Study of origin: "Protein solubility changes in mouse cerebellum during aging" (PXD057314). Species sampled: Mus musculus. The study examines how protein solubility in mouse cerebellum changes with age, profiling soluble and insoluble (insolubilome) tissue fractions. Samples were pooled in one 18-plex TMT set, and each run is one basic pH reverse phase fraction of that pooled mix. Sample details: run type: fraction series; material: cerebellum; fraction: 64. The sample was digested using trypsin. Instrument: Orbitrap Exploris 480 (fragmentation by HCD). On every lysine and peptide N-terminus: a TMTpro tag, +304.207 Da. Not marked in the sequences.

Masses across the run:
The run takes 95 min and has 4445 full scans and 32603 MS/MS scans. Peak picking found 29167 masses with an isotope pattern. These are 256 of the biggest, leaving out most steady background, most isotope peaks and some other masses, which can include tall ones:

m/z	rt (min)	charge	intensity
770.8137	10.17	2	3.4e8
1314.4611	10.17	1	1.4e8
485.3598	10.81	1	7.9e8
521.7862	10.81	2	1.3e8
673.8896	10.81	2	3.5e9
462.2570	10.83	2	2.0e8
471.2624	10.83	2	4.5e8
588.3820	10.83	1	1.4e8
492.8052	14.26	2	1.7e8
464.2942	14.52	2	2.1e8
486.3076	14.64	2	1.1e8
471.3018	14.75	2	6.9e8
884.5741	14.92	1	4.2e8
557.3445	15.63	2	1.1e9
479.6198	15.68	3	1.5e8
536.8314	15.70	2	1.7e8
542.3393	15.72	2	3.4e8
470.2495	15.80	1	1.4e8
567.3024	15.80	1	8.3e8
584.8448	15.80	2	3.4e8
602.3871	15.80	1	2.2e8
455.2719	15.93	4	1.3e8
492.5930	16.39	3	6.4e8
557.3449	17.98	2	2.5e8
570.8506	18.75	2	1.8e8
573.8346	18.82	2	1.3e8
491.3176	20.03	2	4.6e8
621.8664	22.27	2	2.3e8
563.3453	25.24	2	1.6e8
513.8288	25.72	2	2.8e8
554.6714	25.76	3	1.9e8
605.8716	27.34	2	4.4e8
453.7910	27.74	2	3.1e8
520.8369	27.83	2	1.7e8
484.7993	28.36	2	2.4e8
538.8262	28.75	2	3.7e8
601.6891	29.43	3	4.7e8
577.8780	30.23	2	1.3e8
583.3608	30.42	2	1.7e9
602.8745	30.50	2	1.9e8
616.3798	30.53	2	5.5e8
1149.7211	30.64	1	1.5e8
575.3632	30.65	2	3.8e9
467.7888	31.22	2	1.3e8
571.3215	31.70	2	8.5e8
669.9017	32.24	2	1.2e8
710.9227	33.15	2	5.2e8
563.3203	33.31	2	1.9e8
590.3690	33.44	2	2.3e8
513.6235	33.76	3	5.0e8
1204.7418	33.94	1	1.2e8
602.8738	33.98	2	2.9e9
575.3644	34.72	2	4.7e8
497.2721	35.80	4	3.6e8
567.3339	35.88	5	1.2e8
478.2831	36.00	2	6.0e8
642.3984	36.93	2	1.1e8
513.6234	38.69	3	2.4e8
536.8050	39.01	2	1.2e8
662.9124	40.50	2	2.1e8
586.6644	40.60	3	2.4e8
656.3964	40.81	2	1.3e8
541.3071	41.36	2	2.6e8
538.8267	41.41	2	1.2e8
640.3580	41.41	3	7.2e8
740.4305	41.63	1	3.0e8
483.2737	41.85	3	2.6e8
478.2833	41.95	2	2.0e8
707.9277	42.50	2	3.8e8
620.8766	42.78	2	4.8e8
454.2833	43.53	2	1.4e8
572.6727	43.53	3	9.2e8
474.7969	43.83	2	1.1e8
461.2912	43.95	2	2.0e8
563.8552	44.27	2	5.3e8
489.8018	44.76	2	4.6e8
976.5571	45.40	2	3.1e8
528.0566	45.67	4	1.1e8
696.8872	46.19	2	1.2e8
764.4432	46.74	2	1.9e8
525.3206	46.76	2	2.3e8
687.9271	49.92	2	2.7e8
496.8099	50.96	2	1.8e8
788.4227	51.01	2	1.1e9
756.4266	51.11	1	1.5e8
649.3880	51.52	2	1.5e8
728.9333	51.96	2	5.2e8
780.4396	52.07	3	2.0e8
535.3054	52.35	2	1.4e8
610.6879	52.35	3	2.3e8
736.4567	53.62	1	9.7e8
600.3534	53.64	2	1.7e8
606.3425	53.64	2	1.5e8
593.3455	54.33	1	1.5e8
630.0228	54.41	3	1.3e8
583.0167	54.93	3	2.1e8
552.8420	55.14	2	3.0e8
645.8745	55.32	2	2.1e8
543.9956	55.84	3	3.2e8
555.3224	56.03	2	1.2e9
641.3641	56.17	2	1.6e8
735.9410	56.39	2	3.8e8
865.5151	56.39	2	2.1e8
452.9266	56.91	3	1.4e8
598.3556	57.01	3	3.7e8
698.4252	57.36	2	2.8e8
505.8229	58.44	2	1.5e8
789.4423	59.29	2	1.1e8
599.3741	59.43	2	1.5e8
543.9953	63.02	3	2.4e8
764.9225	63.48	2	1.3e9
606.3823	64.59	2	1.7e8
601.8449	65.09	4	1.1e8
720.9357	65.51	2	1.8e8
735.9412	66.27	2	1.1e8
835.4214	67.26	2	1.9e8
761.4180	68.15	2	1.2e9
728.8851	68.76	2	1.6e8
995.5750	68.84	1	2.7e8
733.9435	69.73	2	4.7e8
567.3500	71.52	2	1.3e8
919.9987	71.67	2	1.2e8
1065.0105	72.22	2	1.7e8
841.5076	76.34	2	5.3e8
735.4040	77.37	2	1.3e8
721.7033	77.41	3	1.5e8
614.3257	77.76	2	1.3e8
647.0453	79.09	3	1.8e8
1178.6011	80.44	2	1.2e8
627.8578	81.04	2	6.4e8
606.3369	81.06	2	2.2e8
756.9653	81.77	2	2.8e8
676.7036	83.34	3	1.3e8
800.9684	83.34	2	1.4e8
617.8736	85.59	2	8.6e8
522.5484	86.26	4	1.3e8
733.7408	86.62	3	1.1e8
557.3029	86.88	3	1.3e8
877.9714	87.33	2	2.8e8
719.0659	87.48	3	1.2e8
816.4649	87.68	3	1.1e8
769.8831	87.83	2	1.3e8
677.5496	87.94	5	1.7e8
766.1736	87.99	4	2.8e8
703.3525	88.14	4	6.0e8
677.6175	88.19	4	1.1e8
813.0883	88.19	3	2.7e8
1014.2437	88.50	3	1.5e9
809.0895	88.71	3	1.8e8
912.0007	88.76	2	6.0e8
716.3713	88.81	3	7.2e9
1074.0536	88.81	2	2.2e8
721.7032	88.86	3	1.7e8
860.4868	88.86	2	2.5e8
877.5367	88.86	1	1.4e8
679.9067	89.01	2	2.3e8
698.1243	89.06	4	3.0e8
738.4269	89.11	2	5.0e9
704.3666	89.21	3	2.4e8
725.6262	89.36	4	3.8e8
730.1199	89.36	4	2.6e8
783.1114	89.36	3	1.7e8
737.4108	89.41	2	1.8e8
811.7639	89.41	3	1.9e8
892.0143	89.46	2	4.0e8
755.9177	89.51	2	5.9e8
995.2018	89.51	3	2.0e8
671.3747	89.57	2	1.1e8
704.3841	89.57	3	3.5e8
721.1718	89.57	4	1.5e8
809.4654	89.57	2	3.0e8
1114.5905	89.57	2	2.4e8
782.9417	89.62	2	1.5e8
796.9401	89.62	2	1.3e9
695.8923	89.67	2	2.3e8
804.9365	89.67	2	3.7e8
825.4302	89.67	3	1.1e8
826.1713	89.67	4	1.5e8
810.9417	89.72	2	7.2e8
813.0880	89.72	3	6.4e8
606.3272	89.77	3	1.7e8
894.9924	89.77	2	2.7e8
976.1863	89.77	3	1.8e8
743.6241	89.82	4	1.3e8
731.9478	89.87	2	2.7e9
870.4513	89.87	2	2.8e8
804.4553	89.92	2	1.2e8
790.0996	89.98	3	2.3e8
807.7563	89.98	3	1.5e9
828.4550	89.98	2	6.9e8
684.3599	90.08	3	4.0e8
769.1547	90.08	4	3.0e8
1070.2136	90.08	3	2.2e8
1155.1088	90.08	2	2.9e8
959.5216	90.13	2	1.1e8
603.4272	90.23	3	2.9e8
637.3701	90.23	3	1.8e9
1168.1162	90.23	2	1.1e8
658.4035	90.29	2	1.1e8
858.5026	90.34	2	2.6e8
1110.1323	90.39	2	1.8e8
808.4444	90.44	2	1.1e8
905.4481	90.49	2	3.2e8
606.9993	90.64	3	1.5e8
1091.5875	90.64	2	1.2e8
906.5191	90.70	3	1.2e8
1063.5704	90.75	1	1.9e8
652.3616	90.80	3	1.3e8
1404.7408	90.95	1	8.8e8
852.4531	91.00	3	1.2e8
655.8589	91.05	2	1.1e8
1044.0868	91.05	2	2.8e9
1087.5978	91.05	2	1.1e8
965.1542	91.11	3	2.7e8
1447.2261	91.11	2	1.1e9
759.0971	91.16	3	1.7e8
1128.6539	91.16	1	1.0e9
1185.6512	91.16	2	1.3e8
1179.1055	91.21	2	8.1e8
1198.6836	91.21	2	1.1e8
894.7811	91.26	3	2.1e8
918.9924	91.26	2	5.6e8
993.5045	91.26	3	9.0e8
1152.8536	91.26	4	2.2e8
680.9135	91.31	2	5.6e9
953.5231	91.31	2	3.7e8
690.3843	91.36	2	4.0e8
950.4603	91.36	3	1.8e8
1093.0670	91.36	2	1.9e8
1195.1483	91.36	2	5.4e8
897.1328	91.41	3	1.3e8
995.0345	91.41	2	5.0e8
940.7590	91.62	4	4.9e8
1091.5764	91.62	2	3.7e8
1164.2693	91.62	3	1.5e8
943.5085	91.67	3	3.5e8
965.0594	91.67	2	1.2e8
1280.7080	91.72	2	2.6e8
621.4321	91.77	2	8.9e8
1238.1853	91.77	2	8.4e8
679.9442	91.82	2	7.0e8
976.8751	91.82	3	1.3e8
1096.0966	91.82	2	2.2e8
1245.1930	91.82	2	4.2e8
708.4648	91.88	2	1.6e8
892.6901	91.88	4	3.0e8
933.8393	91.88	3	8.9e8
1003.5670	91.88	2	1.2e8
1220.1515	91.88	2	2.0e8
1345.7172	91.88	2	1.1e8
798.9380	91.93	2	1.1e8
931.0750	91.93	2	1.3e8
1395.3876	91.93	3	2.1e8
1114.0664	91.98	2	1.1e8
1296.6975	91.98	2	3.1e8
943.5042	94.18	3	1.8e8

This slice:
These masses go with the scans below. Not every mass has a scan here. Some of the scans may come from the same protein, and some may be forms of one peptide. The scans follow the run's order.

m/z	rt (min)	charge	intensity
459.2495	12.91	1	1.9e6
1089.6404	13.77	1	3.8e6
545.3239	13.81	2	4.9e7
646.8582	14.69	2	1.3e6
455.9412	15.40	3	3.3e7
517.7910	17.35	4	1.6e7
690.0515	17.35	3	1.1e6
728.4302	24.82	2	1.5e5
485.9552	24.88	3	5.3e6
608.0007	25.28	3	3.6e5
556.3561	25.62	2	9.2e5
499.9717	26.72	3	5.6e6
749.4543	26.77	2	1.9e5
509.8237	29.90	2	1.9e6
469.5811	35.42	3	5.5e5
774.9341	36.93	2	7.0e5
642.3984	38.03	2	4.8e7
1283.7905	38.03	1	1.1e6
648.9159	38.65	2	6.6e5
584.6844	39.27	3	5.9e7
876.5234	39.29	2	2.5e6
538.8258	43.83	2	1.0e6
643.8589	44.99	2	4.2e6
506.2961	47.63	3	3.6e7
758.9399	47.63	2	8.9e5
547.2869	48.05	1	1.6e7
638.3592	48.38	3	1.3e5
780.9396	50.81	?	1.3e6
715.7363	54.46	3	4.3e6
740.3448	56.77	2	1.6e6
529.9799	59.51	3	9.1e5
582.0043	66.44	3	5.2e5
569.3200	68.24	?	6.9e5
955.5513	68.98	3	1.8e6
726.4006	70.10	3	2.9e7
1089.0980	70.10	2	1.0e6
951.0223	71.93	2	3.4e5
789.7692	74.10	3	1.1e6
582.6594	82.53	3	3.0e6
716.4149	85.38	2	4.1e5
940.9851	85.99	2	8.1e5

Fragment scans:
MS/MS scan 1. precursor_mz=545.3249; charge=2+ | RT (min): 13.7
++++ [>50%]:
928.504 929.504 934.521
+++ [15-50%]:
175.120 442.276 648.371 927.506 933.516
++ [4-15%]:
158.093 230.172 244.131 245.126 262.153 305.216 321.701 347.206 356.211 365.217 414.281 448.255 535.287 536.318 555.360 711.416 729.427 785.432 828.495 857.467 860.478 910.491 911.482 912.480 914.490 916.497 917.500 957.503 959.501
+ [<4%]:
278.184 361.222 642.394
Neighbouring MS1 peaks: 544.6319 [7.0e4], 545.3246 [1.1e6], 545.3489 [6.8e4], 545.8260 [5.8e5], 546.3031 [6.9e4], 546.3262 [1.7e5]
What each peak is: {"y1-NH3+": 158.09, "y1+": 175.12, "y2-NH3+": 245.13, "y2+": 262.15, "tag ion": 305.22, "b4-H2O++": 356.21, "y3+": 361.22, "b4++": 365.22, "a1+": 414.28, "b1+": 442.28, "y4+": 448.26, "y5+": 535.29, "precursor-H2O++": 536.32, "b2+": 555.36, "b3+": 642.39, "y6+": 648.37, "b4-H2O+": 711.42, "b4+": 729.43, "b5+": 828.50}
Plausible peptides:
1) HLSSVSR: 99%
Source protein: Cytochrome b-c1 complex subunit 1, mitochondrial (Uqcrc1, Q9CZ13)

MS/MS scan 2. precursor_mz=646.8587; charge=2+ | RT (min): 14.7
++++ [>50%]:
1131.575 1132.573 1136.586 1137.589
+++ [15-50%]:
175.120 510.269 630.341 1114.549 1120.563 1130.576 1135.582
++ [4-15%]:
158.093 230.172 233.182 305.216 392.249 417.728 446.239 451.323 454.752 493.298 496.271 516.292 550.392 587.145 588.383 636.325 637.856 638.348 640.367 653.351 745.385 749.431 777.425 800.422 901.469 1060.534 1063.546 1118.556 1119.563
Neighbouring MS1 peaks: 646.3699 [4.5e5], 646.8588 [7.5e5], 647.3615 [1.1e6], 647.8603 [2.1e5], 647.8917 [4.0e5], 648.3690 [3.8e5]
What each peak is: {"y1-NH3+": 158.09, "y1+": 175.12, "tag ion": 305.22, "b1+": 392.25, "b5++": 417.73, "b6++": 446.24, "b2+": 493.30, "b7++": 510.27, "y5+": 516.29, "y6-NH3+": 636.33, "precursor-H2O++": 637.86, "precursor-NH3++": 638.35, "b3+": 640.37, "y6+": 653.35, "a4+": 749.43, "b4+": 777.43, "y7+": 800.42, "y8+": 901.47}
Plausible peptides:
1) STFHGGQVR: 99%
Source protein: MAP/microtubule affinity-regulating kinase 4 (Mark4, Q8CIP4)

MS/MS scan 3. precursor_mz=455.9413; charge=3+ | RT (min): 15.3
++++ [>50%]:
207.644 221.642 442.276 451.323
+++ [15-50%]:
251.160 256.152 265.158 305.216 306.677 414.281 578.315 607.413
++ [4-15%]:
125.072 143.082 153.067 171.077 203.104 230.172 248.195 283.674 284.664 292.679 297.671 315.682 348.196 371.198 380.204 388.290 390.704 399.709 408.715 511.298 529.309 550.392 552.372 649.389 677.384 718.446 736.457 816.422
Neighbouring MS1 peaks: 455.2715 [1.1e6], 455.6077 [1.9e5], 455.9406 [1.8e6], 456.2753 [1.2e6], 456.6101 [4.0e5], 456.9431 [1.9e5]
What each peak is: {"b1++": 221.64, "b2-H2O++": 256.15, "b2++": 265.16, "tag ion": 305.22, "b3-H2O++": 306.68, "b3++": 315.68, "b4-H2O++": 371.20, "b4++": 380.20, "b5-H2O++": 399.71, "b5++": 408.72, "a1+": 414.28, "b1+": 442.28, "y1+": 451.32, "b2-H2O+": 511.30, "b2+": 529.31, "y2+": 550.39, "y3+": 607.41, "y4-H2O+": 718.45, "y4+": 736.46, "b5+": 816.42}
Plausible peptides:
1) HSTEGVK: 99%
Source protein: Poly(A) polymerase alpha (Papola, Q61183)

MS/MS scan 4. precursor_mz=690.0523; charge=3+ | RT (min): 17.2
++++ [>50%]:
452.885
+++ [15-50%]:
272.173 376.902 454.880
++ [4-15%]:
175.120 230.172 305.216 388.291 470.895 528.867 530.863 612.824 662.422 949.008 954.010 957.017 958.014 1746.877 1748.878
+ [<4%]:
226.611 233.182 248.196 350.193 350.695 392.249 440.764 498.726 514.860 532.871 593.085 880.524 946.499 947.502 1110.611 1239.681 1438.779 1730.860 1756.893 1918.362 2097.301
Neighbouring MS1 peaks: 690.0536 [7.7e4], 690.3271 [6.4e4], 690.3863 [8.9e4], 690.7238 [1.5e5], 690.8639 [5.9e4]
What each peak is: {"y1+": 175.12, "tag ion": 305.22, "b4-H2O++": 350.19, "b1+": 392.25, "y5++": 440.76, "y5+": 880.52, "y7+": 1110.61, "y10+": 1438.78}
Plausible peptides:
1) SHTSIQTEGKTDR: 90%
Source protein: Catenin alpha-3 (Ctnna3, Q65CL1)

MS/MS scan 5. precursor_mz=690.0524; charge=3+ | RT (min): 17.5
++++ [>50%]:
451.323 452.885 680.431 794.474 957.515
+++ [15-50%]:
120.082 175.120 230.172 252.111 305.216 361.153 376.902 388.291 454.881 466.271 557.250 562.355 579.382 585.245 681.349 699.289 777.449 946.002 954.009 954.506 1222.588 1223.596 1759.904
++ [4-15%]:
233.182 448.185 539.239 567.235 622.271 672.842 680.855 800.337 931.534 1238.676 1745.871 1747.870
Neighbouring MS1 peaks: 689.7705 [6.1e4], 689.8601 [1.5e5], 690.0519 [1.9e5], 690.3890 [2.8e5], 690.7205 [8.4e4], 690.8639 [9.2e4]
What each peak is: {"y1+": 175.12, "tag ion": 305.22, "y8+": 1238.68}
Plausible peptides:
1) SHTSIQTEGKTDR: 60%
2) something else: 40%
Source protein: Catenin alpha-3 (Ctnna3, Q65CL1), if the peptide is right

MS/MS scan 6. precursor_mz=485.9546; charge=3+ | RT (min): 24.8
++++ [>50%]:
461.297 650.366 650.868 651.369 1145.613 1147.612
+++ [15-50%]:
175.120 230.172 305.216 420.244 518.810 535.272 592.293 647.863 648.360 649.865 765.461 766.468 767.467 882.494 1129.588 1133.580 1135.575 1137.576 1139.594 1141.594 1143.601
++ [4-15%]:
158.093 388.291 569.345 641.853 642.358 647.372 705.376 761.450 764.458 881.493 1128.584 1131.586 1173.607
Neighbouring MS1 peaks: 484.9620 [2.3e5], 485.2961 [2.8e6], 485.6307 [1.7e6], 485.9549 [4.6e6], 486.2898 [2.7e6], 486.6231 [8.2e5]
What each peak is: {"y1-NH3+": 158.09, "y1+": 175.12, "tag ion": 305.22, "b1+": 420.24, "y6++": 461.30, "y7++": 518.81, "b2+": 535.27, "b5++": 569.35, "b3+": 592.29, "b4+": 705.38}
Plausible peptides:
1) DDGLKGSR: 99%
Source protein: NEDD8-conjugating enzyme UBE2F (Ube2f, Q9CY34)

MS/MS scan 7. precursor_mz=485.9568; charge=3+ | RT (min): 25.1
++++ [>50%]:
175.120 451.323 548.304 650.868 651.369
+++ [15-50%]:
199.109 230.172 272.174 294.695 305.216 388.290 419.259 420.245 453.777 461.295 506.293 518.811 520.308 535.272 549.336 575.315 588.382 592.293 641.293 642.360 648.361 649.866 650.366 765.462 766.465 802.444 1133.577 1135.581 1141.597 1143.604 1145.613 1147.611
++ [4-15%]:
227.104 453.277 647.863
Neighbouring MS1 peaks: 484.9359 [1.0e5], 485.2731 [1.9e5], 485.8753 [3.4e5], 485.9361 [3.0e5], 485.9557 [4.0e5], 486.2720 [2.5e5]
Same precursor as scan 6 and at about the same time. Shared peaks include scan 6's b1+, b2+, b3+, y1+, y6++ and y7++.
What each peak is: {"y1+": 175.12, "tag ion": 305.22, "b1+": 420.25, "y6++": 461.30, "y7++": 518.81, "b2+": 535.27, "b3+": 592.29}
Plausible peptides:
1) DDGLKGSR: 90%
Source protein: NEDD8-conjugating enzyme UBE2F (Ube2f, Q9CY34)

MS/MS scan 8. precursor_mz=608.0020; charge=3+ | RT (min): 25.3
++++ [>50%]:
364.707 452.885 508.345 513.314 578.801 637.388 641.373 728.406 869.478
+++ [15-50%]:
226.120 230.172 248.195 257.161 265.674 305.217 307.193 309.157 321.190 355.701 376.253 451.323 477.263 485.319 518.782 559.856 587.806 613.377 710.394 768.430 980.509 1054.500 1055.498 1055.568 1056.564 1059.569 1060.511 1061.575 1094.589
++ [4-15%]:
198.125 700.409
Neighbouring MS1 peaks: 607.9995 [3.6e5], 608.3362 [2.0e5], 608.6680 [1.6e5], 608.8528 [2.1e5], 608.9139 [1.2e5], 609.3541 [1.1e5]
What each peak is: {"internal PQ-CO": 198.13, "internal PQ": 226.12, "b2++": 257.16, "tag ion": 305.22, "b3++": 321.19, "b4-H2O++": 355.70, "b4++": 364.71, "b1+": 376.25, "y1+": 451.32, "b6++": 477.26, "a2+": 485.32, "y2+": 508.35, "b2+": 513.31, "b7-H2O++": 518.78, "a3+": 613.38, "y3+": 637.39, "b3+": 641.37, "a4+": 700.41, "b4-H2O+": 710.39, "b4+": 728.41, "y4+": 768.43, "y5+": 869.48, "y6-NH3+": 980.51, "y7+": 1094.59}
Plausible peptides:
1) AHQSPQTMEGK: 99%
Source protein: Serine/threonine-protein phosphatase 6 regulatory subunit 1 (Ppp6r1, Q7TSI3)

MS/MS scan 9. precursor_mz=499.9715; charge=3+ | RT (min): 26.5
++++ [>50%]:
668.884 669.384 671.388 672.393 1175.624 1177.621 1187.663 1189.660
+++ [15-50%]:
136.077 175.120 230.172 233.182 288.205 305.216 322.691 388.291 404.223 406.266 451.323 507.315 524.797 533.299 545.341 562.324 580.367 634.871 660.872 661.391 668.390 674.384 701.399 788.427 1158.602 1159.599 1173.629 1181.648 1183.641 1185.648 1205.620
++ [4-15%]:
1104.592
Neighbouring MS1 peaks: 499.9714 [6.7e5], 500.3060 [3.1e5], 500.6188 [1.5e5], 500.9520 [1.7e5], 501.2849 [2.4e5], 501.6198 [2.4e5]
What each peak is: {"tag ion": 305.22, "b1+": 406.27, "y1+": 451.32, "b2-NH3+": 545.34, "y2+": 580.37, "b3-NH3+": 674.38, "b4-NH3+": 788.43}
Plausible peptides:
1) TRENLEK: 90%
Source protein: Caveolae-associated protein 1 (Cavin1, O54724)

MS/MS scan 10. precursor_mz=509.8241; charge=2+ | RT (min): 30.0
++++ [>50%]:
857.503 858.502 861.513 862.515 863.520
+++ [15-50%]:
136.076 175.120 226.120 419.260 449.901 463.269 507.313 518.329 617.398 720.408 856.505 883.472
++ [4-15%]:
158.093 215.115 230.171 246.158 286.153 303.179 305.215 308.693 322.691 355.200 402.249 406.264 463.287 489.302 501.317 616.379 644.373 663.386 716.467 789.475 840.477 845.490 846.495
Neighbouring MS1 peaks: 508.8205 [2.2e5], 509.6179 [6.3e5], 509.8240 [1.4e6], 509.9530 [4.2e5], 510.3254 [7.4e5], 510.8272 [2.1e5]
What each peak is: {"y1-NH3+": 158.09, "y1+": 175.12, "y2-NH3+": 215.12, "y3-NH3+": 286.15, "y3+": 303.18, "tag ion": 305.22, "y4+": 402.25, "b1+": 419.26, "y5+": 501.32, "b2+": 518.33, "b3+": 617.40, "b4+": 716.47}
Plausible peptides:
1) NVVVAGR: 99%
Source protein: IQCJ-SCHIP1 readthrough transcript protein (Iqcj-Schip1, A0A088MLT8) (or a close relative)

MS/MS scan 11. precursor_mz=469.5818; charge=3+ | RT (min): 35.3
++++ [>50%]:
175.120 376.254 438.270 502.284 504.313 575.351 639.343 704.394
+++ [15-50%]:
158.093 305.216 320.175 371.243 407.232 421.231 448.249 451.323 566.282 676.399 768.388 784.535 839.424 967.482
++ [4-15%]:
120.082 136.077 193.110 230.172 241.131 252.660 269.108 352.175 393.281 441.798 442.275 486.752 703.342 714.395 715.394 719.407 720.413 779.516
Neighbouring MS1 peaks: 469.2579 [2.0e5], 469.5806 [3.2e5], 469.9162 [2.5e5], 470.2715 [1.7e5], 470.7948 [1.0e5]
What each peak is: {"y1-NH3+": 158.09, "y1+": 175.12, "tag ion": 305.22, "y5-CH4SO++": 320.18, "y5++": 352.18, "y3-CH4SO+": 371.24, "b1+": 376.25, "b5++": 421.23, "precursor-CH4SO+++": 448.25, "b6++": 486.75, "y4-CH4SO+": 502.28, "b2+": 504.31, "y4+": 566.28, "b3+": 575.35, "y5-CH4SO+": 639.34, "a4+": 676.40, "y5+": 703.34, "b4+": 704.39, "y6-CH4SO+": 768.39, "y7-CH4SO+": 839.42, "y8-CH4SO+": 967.48}
Plausible peptides:
1) AQAEHMLM(ox)R: 85%
2) AQAEHM(ox)LMR: 10%
The site of the modification is ambiguous.
Source protein: 1-phosphatidylinositol 4,5-bisphosphate phosphodiesterase gamma-1 (Plcg1, Q62077)

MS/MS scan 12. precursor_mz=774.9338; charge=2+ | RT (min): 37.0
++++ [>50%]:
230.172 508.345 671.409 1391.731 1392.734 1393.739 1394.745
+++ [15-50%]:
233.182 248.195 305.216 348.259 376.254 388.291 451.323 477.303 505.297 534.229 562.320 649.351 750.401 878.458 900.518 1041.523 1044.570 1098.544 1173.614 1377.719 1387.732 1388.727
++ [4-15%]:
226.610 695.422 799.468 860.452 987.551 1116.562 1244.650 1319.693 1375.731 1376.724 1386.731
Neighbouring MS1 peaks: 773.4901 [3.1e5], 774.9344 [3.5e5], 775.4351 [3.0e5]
What each peak is: {"tag ion": 305.22, "a1+": 348.26, "b1+": 376.25, "y1+": 451.32, "a2+": 477.30, "b2+": 505.30, "y2+": 508.35, "b3+": 562.32, "b4+": 649.35, "y3+": 671.41, "b5+": 750.40, "y4+": 799.47, "b6-H2O+": 860.45, "b6+": 878.46, "y5+": 900.52, "y6+": 987.55, "b7+": 1041.52, "y7+": 1044.57, "b8+": 1098.54, "y8+": 1173.61}
Plausible peptides:
1) AEGSTQYGK: 99%
Source protein: Ryanodine receptor 1 (Ryr1, E9PZQ0)

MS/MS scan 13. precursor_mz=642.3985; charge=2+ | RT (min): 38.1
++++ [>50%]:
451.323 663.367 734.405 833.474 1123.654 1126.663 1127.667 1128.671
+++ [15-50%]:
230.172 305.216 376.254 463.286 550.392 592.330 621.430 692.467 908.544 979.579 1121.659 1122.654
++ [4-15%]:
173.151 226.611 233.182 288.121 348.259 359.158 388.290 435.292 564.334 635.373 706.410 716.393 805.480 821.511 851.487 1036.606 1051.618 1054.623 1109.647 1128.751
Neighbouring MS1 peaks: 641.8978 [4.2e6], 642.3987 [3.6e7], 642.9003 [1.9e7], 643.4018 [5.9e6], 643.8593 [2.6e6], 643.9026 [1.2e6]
What each peak is: {"internal SEA": 288.12, "tag ion": 305.22, "a1+": 348.26, "internal SEAA": 359.16, "b1+": 376.25, "a2+": 435.29, "y1+": 451.32, "b2+": 463.29, "y2+": 550.39, "a3+": 564.33, "b3+": 592.33, "y3+": 621.43, "a4+": 635.37, "b4+": 663.37, "y4+": 692.47, "a5+": 706.41, "b5-H2O+": 716.39, "b5+": 734.41, "a6+": 805.48, "y5+": 821.51, "b6+": 833.47, "y6+": 908.54}
Plausible peptides:
1) ASEAAVK: 99%
Source protein: AP2-associated protein kinase 1 (Aak1, Q3UHJ0) (or a close relative)

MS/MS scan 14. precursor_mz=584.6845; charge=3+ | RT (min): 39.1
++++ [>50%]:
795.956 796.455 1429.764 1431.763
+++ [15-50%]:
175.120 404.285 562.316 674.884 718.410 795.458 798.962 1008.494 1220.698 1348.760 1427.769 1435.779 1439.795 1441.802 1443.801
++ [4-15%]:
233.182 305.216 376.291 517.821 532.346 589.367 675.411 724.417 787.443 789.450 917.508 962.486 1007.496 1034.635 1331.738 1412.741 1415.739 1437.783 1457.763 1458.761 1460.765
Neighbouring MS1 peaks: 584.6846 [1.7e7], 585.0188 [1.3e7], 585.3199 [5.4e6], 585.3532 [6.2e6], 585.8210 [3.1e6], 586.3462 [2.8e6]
What each peak is: {"y1+": 175.12, "tag ion": 305.22, "a1+": 376.29, "b1+": 404.29, "y6++": 517.82, "b2+": 532.35, "b3+": 589.37, "y9++": 674.88, "b7++": 675.41, "b4+": 718.41, "b5+": 789.45, "b6+": 917.51, "y6+": 1034.64, "y8+": 1220.70, "y9-NH3+": 1331.74, "y9+": 1348.76}
Plausible peptides:
1) VQGEAQKVER: 99%
Source protein: IQ motif and SEC7 domain-containing protein 2 (Iqsec2, Q5DU25) (or a close relative)

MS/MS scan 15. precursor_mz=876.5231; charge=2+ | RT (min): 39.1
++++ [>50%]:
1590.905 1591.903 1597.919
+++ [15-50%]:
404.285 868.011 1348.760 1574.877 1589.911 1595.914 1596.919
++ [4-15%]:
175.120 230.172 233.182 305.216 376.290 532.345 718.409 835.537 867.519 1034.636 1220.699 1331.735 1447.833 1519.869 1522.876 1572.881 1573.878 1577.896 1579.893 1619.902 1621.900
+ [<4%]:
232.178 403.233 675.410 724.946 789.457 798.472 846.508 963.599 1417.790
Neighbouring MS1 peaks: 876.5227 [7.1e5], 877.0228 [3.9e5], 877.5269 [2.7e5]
Same neutral mass as scan 14, at another charge and at about the same time. Recurring here: that scan's b1+, b2+, b4+, b7++, y1+, y6+, y8+ and y9+.
What each peak is: {"y1+": 175.12, "tag ion": 305.22, "a1+": 376.29, "y3+": 403.23, "b1+": 404.29, "b2+": 532.35, "b7++": 675.41, "b4+": 718.41, "b8++": 724.95, "y4+": 835.54, "precursor-H2O++": 867.52, "precursor-NH3++": 868.01, "y5+": 963.60, "y6+": 1034.64, "y8+": 1220.70, "y9-NH3+": 1331.74, "y9+": 1348.76}
Plausible peptides:
1) VQGEAQKVER: 99%
Source protein: IQ motif and SEC7 domain-containing protein 2 (Iqsec2, Q5DU25) (or a close relative)

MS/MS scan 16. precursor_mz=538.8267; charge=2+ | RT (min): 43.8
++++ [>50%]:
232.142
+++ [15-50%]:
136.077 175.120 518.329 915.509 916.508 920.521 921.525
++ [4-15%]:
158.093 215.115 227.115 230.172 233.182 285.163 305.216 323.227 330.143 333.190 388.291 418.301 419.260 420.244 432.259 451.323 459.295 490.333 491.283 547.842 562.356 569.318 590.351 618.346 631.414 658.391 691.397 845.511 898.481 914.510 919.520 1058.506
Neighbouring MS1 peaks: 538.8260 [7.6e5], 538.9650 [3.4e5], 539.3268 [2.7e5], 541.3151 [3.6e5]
What each peak is: {"y1-NH3+": 158.09, "y1+": 175.12, "y2-NH3+": 215.12, "y2+": 232.14, "tag ion": 305.22, "y3-NH3+": 330.14, "b1+": 419.26, "a2+": 490.33, "b2+": 518.33, "b3+": 631.41, "y6+": 658.39, "b5+": 845.51}
Plausible peptides:
1) NVLVDGR: 98%
Source protein: Ephrin type-A receptor 8 (Epha8, O09127)

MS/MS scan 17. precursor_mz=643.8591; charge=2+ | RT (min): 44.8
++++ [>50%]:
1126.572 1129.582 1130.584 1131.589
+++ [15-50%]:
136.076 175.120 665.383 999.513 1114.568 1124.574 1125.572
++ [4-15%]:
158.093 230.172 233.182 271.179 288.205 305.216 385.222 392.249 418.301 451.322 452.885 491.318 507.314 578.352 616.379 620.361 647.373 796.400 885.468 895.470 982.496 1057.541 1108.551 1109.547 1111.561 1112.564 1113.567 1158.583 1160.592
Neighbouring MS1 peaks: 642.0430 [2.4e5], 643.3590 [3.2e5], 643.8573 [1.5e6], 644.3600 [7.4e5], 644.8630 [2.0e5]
What each peak is: {"immonium Y": 136.08, "y1-NH3+": 158.09, "y1+": 175.12, "y2-NH3+": 271.18, "y2+": 288.21, "tag ion": 305.22, "y3-NH3+": 385.22, "b1+": 392.25, "b2+": 491.32, "b3+": 578.35, "b4-H2O+": 647.37, "b4+": 665.38, "y7+": 796.40, "b6+": 885.47, "y8+": 895.47, "b7+": 999.51}
Plausible peptides:
1) SVSSYGNIR: 99%
Source protein: Regulatory-associated protein of mTOR (Rptor, Q8K4Q0)

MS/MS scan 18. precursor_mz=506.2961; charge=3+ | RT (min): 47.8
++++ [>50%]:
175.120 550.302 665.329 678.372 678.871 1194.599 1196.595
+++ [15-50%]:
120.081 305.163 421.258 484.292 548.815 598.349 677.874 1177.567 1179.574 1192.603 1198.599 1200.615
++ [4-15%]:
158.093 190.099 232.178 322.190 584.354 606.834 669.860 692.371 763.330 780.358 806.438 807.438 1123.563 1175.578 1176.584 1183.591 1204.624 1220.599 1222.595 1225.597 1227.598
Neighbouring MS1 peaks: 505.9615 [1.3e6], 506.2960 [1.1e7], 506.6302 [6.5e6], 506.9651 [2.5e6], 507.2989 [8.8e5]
What each peak is: {"immonium F": 120.08, "y1-NH3+": 158.09, "y1+": 175.12, "y2-NH3+": 305.16, "y2+": 322.19, "y3+": 421.26, "b3++": 484.29, "b4++": 548.82, "y4+": 550.30, "b5++": 598.35, "y5+": 665.33, "y6-NH3+": 763.33, "y6+": 780.36}
Plausible peptides:
1) KDDEVFR: 99%
Source protein: Glutamate receptor ionotropic, delta-2 (Grid2, Q61625)

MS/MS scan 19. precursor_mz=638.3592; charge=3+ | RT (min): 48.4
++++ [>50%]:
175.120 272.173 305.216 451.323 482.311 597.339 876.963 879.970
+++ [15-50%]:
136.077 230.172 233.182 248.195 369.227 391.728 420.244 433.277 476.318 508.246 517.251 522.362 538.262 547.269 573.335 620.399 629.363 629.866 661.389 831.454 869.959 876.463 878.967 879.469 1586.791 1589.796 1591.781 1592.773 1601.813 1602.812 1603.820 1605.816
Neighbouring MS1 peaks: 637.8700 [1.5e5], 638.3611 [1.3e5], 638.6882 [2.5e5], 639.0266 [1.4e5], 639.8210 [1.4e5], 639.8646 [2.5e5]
What each peak is: -
Plausible peptides: unassigned

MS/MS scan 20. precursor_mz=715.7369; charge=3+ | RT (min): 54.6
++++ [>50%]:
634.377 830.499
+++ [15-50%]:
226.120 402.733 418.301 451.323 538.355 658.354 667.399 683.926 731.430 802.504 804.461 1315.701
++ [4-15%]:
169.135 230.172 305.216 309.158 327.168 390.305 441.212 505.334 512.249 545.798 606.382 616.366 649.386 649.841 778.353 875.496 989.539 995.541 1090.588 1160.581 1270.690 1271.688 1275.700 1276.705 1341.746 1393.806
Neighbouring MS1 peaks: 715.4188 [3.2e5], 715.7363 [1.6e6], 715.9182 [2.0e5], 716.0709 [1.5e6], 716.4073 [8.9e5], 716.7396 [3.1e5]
What each peak is: {"internal PQ": 226.12, "tag ion": 305.22, "internal PQT-H2O": 309.16, "internal PQT": 327.17, "a1+": 390.31, "y4++": 402.73, "b1+": 418.30, "internal PQTN": 441.21, "y1+": 451.32, "b2+": 505.33, "internal PQTNA": 512.25, "y2+": 538.36, "y7++": 545.80, "a3+": 606.38, "b3-H2O+": 616.37, "b3+": 634.38, "y3-H2O+": 649.39, "y9-NH3++": 649.84, "y9++": 658.35, "y3+": 667.40, "b4+": 731.43, "a5+": 802.50, "y4+": 804.46, "b5+": 830.50, "y5+": 875.50, "y6+": 989.54, "y7+": 1090.59, "y9+": 1315.70, "b10+": 1341.75}
Plausible peptides:
1) LSEPVPQTNAHESK: 99%
Source protein: 1-phosphatidylinositol 4,5-bisphosphate phosphodiesterase gamma-1 (Plcg1, Q62077)

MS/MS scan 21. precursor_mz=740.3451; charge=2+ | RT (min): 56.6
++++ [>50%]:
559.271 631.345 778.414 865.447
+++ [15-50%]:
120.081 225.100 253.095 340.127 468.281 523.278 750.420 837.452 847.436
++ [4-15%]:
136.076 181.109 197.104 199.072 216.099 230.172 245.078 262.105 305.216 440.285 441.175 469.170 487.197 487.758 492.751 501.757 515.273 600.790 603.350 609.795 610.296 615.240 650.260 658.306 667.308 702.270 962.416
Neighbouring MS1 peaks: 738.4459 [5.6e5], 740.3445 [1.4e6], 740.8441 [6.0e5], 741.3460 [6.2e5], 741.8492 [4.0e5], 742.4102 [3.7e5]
What each peak is: {"immonium F": 120.08, "immonium Y": 136.08, "internal SH-CO": 197.10, "internal TN": 216.10, "internal SH": 225.10, "y2-NH3+": 245.08, "internal HD": 253.10, "y2+": 262.11, "tag ion": 305.22, "internal SHD": 340.13, "a1+": 440.29, "internal SHDT": 441.18, "b1+": 468.28, "internal FSHD": 487.20, "b5-H2O++": 492.75, "b5++": 501.76, "b6++": 559.27, "b7-H2O++": 600.79, "a2+": 603.35, "b7++": 609.80, "b7++ 13C": 610.30, "y5+": 615.24, "b2+": 631.35, "b8-NH3++": 658.31, "y6+": 702.27, "a3+": 750.42, "b3+": 778.41, "a4+": 837.45, "b4-H2O+": 847.44, "b4+": 865.45}
Plausible peptides:
1) YYFSHDTNE: 99%
Source protein: Ubiquitin-like modifier-activating enzyme 6 (Uba6, Q8C7R4)

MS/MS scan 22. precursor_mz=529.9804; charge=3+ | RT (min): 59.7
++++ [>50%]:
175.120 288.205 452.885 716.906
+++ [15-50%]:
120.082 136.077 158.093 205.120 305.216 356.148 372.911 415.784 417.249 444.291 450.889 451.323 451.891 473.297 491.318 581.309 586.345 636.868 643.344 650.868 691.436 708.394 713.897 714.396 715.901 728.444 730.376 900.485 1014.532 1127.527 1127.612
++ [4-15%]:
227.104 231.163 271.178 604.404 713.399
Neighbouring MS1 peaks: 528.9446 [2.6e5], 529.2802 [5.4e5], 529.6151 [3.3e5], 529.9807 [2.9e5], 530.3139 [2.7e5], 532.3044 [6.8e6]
What each peak is: {"y1-NH3+": 158.09, "y1+": 175.12, "internal PE": 227.10, "b1++": 231.16, "y2-NH3+": 271.18, "y2+": 288.21, "tag ion": 305.22, "internal PEE": 356.15, "y3+": 417.25, "b6++": 473.30, "b8++": 586.35, "y5+": 643.34, "b9++": 650.87, "b4-NH3+": 728.44, "y6+": 730.38, "y8+": 900.49, "y9+": 1014.53, "y10+": 1127.61}
Plausible peptides:
1) RINGLSPEEIR: 99%
Source protein: Katanin p60 ATPase-containing subunit A-like 1 (Katnal1, Q8K0T4)

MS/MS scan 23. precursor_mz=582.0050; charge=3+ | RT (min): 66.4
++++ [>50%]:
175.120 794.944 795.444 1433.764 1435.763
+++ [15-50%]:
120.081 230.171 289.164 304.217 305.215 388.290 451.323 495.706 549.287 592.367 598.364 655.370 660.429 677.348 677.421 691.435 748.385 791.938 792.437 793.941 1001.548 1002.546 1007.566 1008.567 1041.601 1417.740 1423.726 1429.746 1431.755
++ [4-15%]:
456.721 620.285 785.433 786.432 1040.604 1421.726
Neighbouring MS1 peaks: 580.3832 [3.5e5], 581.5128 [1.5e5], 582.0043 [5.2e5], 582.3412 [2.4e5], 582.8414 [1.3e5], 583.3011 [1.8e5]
What each peak is: {"immonium F": 120.08, "y1+": 175.12, "tag ion": 305.22, "b2+": 549.29, "y8++": 598.36, "b7++": 655.37, "b4+": 677.35, "b5+": 748.39}
Plausible peptides:
1) EDAGAEKIFR: 98%
Source protein: Protein unc-45 homolog A (Unc45a, Q99KD5)

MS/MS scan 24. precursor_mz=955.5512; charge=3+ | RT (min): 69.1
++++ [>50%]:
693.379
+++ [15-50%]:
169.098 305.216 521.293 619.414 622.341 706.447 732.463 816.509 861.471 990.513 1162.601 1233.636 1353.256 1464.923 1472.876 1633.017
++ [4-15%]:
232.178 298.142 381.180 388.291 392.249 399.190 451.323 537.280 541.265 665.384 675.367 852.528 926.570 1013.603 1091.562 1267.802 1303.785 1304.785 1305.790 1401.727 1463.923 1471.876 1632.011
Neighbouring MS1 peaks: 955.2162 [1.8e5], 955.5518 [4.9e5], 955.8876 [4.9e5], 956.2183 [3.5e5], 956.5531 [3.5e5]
What each peak is: {"internal AP": 169.10, "internal PAE": 298.14, "tag ion": 305.22, "b1+": 392.25, "internal ETAP": 399.19, "y1+": 451.32, "b2+": 521.29, "internal PAETAA": 541.27, "y3+": 619.41, "b3+": 622.34, "a4+": 665.38, "b4-H2O+": 675.37, "b4+": 693.38, "y4+": 706.45, "y8++": 732.46, "y10++": 816.51, "b6+": 861.47, "internal PAPVEK": 926.57, "b7+": 990.51, "b8+": 1091.56, "b9+": 1162.60, "b10+": 1233.64, "y6+": 1267.80, "b12+": 1401.73, "y8+": 1463.92, "y8+ 13C": 1464.92, "y10+": 1632.01, "y10+ 13C": 1633.02}
Plausible peptides:
1) SETAPAETAAPAPVEKSPAK: 99%
Source protein: Histone H1.5 (H1-5, P43276)

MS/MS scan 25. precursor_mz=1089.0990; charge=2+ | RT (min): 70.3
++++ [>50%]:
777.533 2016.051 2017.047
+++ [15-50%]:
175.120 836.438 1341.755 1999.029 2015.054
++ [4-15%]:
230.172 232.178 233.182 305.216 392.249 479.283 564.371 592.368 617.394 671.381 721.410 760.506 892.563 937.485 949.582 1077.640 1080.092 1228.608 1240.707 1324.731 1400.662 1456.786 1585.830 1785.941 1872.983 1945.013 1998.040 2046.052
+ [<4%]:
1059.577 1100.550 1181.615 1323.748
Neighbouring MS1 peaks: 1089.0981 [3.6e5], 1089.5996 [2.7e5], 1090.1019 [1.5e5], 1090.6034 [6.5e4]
What each peak is: {"y1+": 175.12, "tag ion": 305.22, "b1+": 392.25, "b2+": 479.28, "a3+": 564.37, "b3+": 592.37, "y10++": 671.38, "b4+": 721.41, "y4-NH3+": 760.51, "y4+": 777.53, "b5+": 836.44, "y5+": 892.56, "b6+": 937.49, "y6+": 949.58, "y8+": 1077.64, "precursor-H2O++": 1080.09, "b7+": 1100.55, "b9+": 1228.61, "y9+": 1240.71, "y10-H2O+": 1323.75, "y10-NH3+": 1324.73, "y10+": 1341.76, "b11+": 1400.66, "y11+": 1456.79, "y12+": 1585.83, "y14+": 1785.94}
Plausible peptides:
1) SSLEDTYGAGDGLKR: 99%
Source protein: IQ motif and SEC7 domain-containing protein 2 (Iqsec2, Q5DU25)

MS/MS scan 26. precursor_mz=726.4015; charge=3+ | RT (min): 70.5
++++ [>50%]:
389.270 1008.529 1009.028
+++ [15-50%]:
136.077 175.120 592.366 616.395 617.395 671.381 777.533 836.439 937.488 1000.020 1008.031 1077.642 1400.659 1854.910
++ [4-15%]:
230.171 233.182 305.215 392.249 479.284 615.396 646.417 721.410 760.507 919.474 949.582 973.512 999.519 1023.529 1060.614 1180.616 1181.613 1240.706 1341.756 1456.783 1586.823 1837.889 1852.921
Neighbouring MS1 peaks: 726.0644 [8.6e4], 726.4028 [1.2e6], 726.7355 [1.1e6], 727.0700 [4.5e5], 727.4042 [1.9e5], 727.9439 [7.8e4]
The same neutral mass as scan 25, in a different charge state and at about the same time. Shared peaks include scan 25's y1+, y4+, y6+, y8+, y9+, y10+, y10++ and y11+.
What each peak is: {"immonium Y": 136.08, "y1+": 175.12, "tag ion": 305.22, "y4++": 389.27, "b1+": 392.25, "b2+": 479.28, "b3+": 592.37, "y10++": 671.38, "b4+": 721.41, "y4-NH3+": 760.51, "y4+": 777.53, "b5+": 836.44, "b6-H2O+": 919.47, "b6+": 937.49, "y6+": 949.58, "y8-NH3+": 1060.61, "y8+": 1077.64, "y9+": 1240.71, "y10+": 1341.76, "b11+": 1400.66, "y11+": 1456.78}
Plausible peptides:
1) SSLEDTYGAGDGLKR: 99%
Source protein: IQ motif and SEC7 domain-containing protein 2 (Iqsec2, Q5DU25)

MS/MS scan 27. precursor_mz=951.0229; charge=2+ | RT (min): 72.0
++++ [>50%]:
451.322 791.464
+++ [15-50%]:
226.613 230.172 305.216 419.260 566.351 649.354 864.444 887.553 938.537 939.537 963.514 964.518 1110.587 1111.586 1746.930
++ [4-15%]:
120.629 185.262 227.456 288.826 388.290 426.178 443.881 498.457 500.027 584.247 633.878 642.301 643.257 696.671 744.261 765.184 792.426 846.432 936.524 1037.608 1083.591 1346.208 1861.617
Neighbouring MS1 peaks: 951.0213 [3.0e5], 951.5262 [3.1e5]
What each peak is: {"tag ion": 305.22, "b1+": 419.26, "y1+": 451.32, "y2+": 566.35, "b3+": 649.35, "y4+": 791.46, "b5-H2O+": 846.43, "b5+": 864.44, "y5+": 938.54, "b6+": 963.51, "y6+": 1037.61, "b7+": 1110.59, "b7+ 13C": 1111.59}
Plausible peptides:
1) NTETNVFPQDK: 99%
Source protein: Leukemia inhibitory factor receptor (Lifr, P42703)

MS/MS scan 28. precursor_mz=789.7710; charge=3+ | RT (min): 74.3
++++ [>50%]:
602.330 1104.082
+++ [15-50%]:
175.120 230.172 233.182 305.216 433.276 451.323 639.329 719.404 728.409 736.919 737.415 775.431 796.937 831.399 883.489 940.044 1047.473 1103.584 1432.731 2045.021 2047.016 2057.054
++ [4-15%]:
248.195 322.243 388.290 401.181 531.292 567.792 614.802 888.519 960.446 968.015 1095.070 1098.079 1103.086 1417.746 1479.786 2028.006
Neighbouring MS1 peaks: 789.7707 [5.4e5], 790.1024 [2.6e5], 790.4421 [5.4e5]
What each peak is: {"y1+": 175.12, "tag ion": 305.22, "y3-NH3+": 401.18, "b1+": 433.28, "y4+": 531.29, "y5+": 602.33, "b4+": 775.43, "y11++": 796.94, "y7+": 831.40, "b10++": 883.49, "b5+": 888.52, "y8+": 960.45, "y14++": 968.02, "y9+": 1047.47, "y10+": 1479.79}
Plausible peptides:
1) QINDLKSENDALNER: 99%
Source protein: Microtubule-associated tumor suppressor 1 homolog (Mtus1, Q5HZI1)

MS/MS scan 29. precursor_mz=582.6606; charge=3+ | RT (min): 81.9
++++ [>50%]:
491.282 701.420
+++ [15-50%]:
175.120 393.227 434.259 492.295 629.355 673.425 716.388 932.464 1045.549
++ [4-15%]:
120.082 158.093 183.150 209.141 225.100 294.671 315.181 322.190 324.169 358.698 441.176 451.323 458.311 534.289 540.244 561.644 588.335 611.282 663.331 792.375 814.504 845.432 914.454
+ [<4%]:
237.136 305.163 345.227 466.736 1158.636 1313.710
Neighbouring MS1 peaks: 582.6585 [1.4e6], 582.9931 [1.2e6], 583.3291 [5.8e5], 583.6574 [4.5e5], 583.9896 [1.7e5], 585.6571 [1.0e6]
What each peak is: {"immonium F": 120.08, "y1-NH3+": 158.09, "y1+": 175.12, "internal HV-CO": 209.14, "internal SH": 225.10, "internal HV": 237.14, "y2-NH3+": 305.16, "y5++": 315.18, "y2+": 322.19, "internal SHV": 324.17, "y6++": 358.70, "y3+": 393.23, "b1+": 434.26, "internal SESH": 441.18, "y8++": 466.74, "b2+": 491.28, "y4+": 492.30, "b3+": 588.34, "y5+": 629.36, "a4+": 673.43, "b4+": 701.42, "y6+": 716.39, "b5+": 814.50, "y7+": 845.43, "y8-H2O+": 914.45, "y8+": 932.46, "y9+": 1045.55, "y10+": 1158.64}
Plausible peptides:
1) EGPLLSESHVAFR: 99%
Source protein: Nuclear receptor subfamily 2 group C member 1 (Nr2c1, Q505F1)

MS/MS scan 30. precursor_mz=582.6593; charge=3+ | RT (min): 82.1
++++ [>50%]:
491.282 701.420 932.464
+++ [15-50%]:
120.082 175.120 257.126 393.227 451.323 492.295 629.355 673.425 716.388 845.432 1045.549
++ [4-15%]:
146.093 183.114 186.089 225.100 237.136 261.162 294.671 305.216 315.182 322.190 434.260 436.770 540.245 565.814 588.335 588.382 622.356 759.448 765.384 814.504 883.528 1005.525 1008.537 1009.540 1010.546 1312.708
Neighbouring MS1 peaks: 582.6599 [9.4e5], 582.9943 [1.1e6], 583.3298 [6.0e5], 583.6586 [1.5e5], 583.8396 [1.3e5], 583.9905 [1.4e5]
The same precursor as scan 29 and at about the same time. Recurring here: scan 29's y3+, y4+, y5+, y5++, y6+, y7+, y8+ and y9+.
What each peak is: {"immonium F": 120.08, "y1+": 175.12, "internal SH": 225.10, "internal HV": 237.14, "tag ion": 305.22, "y5++": 315.18, "y2+": 322.19, "y3+": 393.23, "b1+": 434.26, "b2+": 491.28, "y4+": 492.30, "b3+": 588.34, "y5+": 629.36, "a4+": 673.43, "b4+": 701.42, "y6+": 716.39, "b5+": 814.50, "y7+": 845.43, "b6-H2O+": 883.53, "y8+": 932.46, "y9+": 1045.55, "y12+": 1312.71}
Plausible peptides:
1) EGPLLSESHVAFR: 99%
Source protein: Nuclear receptor subfamily 2 group C member 1 (Nr2c1, Q505F1)

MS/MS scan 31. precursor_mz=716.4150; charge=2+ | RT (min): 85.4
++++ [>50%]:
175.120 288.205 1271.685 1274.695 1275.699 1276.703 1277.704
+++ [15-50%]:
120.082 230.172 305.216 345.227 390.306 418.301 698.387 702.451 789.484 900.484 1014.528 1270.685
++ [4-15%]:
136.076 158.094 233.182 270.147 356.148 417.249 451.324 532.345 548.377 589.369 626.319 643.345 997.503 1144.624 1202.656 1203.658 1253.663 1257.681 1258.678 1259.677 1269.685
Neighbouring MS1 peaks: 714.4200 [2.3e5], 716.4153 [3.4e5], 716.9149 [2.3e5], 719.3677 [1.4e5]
Compared with scan 22, this peptide measures about 156.10 Da lighter. Recurring here: that scan's y1+, y2+, y3+, y5+, y8+ and y9+.
What each peak is: {"y1-NH3+": 158.09, "y1+": 175.12, "y2+": 288.21, "tag ion": 305.22, "internal PEE": 356.15, "a1+": 390.31, "y3+": 417.25, "b1+": 418.30, "b2+": 532.35, "b3+": 589.37, "y5-NH3+": 626.32, "y5+": 643.35, "b4+": 702.45, "b5+": 789.48, "y8+": 900.48, "y9-NH3+": 997.50, "y9+": 1014.53, "b8+": 1144.62}
Plausible peptides:
1) INGLSPEEIR: 99%
Source protein: Katanin p60 ATPase-containing subunit A-like 1 (Katnal1, Q8K0T4)

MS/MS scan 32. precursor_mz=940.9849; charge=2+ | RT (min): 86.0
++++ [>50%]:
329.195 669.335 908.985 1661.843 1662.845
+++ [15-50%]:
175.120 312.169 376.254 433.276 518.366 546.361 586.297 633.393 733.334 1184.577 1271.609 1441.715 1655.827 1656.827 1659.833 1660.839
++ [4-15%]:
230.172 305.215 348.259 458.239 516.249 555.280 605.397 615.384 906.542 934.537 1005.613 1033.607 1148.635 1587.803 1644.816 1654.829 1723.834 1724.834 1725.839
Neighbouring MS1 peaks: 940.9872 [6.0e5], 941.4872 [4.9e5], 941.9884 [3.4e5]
What each peak is: {"y1+": 175.12, "tag ion": 305.22, "y3-NH3+": 312.17, "y3+": 329.20, "a1+": 348.26, "b1+": 376.25, "b2+": 433.28, "y4+": 458.24, "internal PGFVD": 516.25, "a3+": 518.37, "b3+": 546.36, "y6+": 586.30, "a4+": 605.40, "b4-H2O+": 615.38, "b4+": 633.39, "y7-CH4SO+": 669.34, "y7+": 733.33, "a7+": 906.54, "precursor-CH4SO++": 908.99, "b7+": 934.54, "a8+": 1005.61, "b8+": 1033.61, "b9+": 1148.64, "y12-CH4SO+": 1184.58, "y13-CH4SO+": 1271.61, "y15-CH4SO+": 1441.72}
Plausible peptides:
1) AGLSPGFVDM(ox)GAEPGR: 99%
Source protein: Lysophospholipid acyltransferase LPCAT4 (Lpcat4, Q6NVG1)

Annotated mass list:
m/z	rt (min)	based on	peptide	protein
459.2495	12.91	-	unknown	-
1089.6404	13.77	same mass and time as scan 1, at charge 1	HLSSVSR	Uqcrc1
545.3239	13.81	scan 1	HLSSVSR	Uqcrc1
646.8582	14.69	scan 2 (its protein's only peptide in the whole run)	STFHGGQVR	Mark4 (rests on one peptide)
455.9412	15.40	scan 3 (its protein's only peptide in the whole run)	HSTEGVK	Papola (rests on one peptide)
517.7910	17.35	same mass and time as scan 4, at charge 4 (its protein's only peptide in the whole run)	SHTSIQTEGKTDR	Ctnna3 (rests on one peptide)
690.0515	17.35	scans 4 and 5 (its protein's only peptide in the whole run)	SHTSIQTEGKTDR	Ctnna3 (rests on one peptide)
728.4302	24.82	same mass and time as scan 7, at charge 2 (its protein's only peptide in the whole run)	DDGLKGSR	Ube2f (rests on one peptide)
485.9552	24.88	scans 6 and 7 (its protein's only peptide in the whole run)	DDGLKGSR	Ube2f (rests on one peptide)
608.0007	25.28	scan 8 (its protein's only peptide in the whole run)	AHQSPQTMEGK	Ppp6r1 (rests on one peptide)
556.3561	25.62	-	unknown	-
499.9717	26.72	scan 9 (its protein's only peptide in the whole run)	TRENLEK	Cavin1 (rests on one peptide)
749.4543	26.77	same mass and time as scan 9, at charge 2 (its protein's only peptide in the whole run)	TRENLEK	Cavin1 (rests on one peptide)
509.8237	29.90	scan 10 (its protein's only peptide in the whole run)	NVVVAGR	Iqcj-Schip1 (or a close relative) (rests on one peptide)
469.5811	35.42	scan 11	AQAEHMLM(ox)R (site uncertain)	Plcg1
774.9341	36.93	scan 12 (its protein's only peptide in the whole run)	AEGSTQYGK	Ryr1 (rests on one peptide)
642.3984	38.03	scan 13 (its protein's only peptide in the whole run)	ASEAAVK	Aak1 (or a close relative) (rests on one peptide)
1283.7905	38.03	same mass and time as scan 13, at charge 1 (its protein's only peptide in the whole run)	ASEAAVK	Aak1 (or a close relative) (rests on one peptide)
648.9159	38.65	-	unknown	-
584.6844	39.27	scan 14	VQGEAQKVER	Iqsec2 (or a close relative)
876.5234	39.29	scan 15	VQGEAQKVER	Iqsec2 (or a close relative)
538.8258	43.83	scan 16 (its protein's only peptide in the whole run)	NVLVDGR	Epha8 (rests on one peptide)
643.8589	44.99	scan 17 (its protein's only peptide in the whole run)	SVSSYGNIR	Rptor (rests on one peptide)
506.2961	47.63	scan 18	KDDEVFR	Grid2
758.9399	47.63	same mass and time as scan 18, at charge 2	KDDEVFR	Grid2
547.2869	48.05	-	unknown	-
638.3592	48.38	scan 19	unknown	-
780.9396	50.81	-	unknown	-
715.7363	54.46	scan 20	LSEPVPQTNAHESK	Plcg1
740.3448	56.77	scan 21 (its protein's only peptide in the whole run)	YYFSHDTNE	Uba6 (rests on one peptide)
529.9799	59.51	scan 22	RINGLSPEEIR	Katnal1
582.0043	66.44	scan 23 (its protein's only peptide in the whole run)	EDAGAEKIFR	Unc45a (rests on one peptide)
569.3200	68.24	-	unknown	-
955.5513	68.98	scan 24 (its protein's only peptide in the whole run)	SETAPAETAAPAPVEKSPAK	H1-5 (rests on one peptide)
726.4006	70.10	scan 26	SSLEDTYGAGDGLKR	Iqsec2
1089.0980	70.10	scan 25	SSLEDTYGAGDGLKR	Iqsec2
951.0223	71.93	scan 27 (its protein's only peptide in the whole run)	NTETNVFPQDK	Lifr (rests on one peptide)
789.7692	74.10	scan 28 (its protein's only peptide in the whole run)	QINDLKSENDALNER	Mtus1 (rests on one peptide)
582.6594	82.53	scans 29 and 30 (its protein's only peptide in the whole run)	EGPLLSESHVAFR	Nr2c1 (rests on one peptide)
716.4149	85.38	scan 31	INGLSPEEIR	Katnal1
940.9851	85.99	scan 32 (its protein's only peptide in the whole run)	AGLSPGFVDM(ox)GAEPGR	Lpcat4 (rests on one peptide)

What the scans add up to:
- Scans 11 and 20: 2 peptides of 1-phosphatidylinositol 4,5-bisphosphate phosphodiesterase gamma-1 (Plcg1, Q62077). These scans cover residues 653-666 and 676-684 of its 1302 residues.
- Scans 14, 15, 25 and 26: 2 peptides of IQ motif and SEC7 domain-containing protein 2 (Iqsec2, Q5DU25). These scans cover residues 836-845 and 1113-1127 of its 1478 residues. 1 of the peptides could also come from a close relative.
- Scans 22 and 31: 2 peptides of Katanin p60 ATPase-containing subunit A-like 1 (Katnal1, Q8K0T4). These scans cover residues 433-443 of its 488 residues.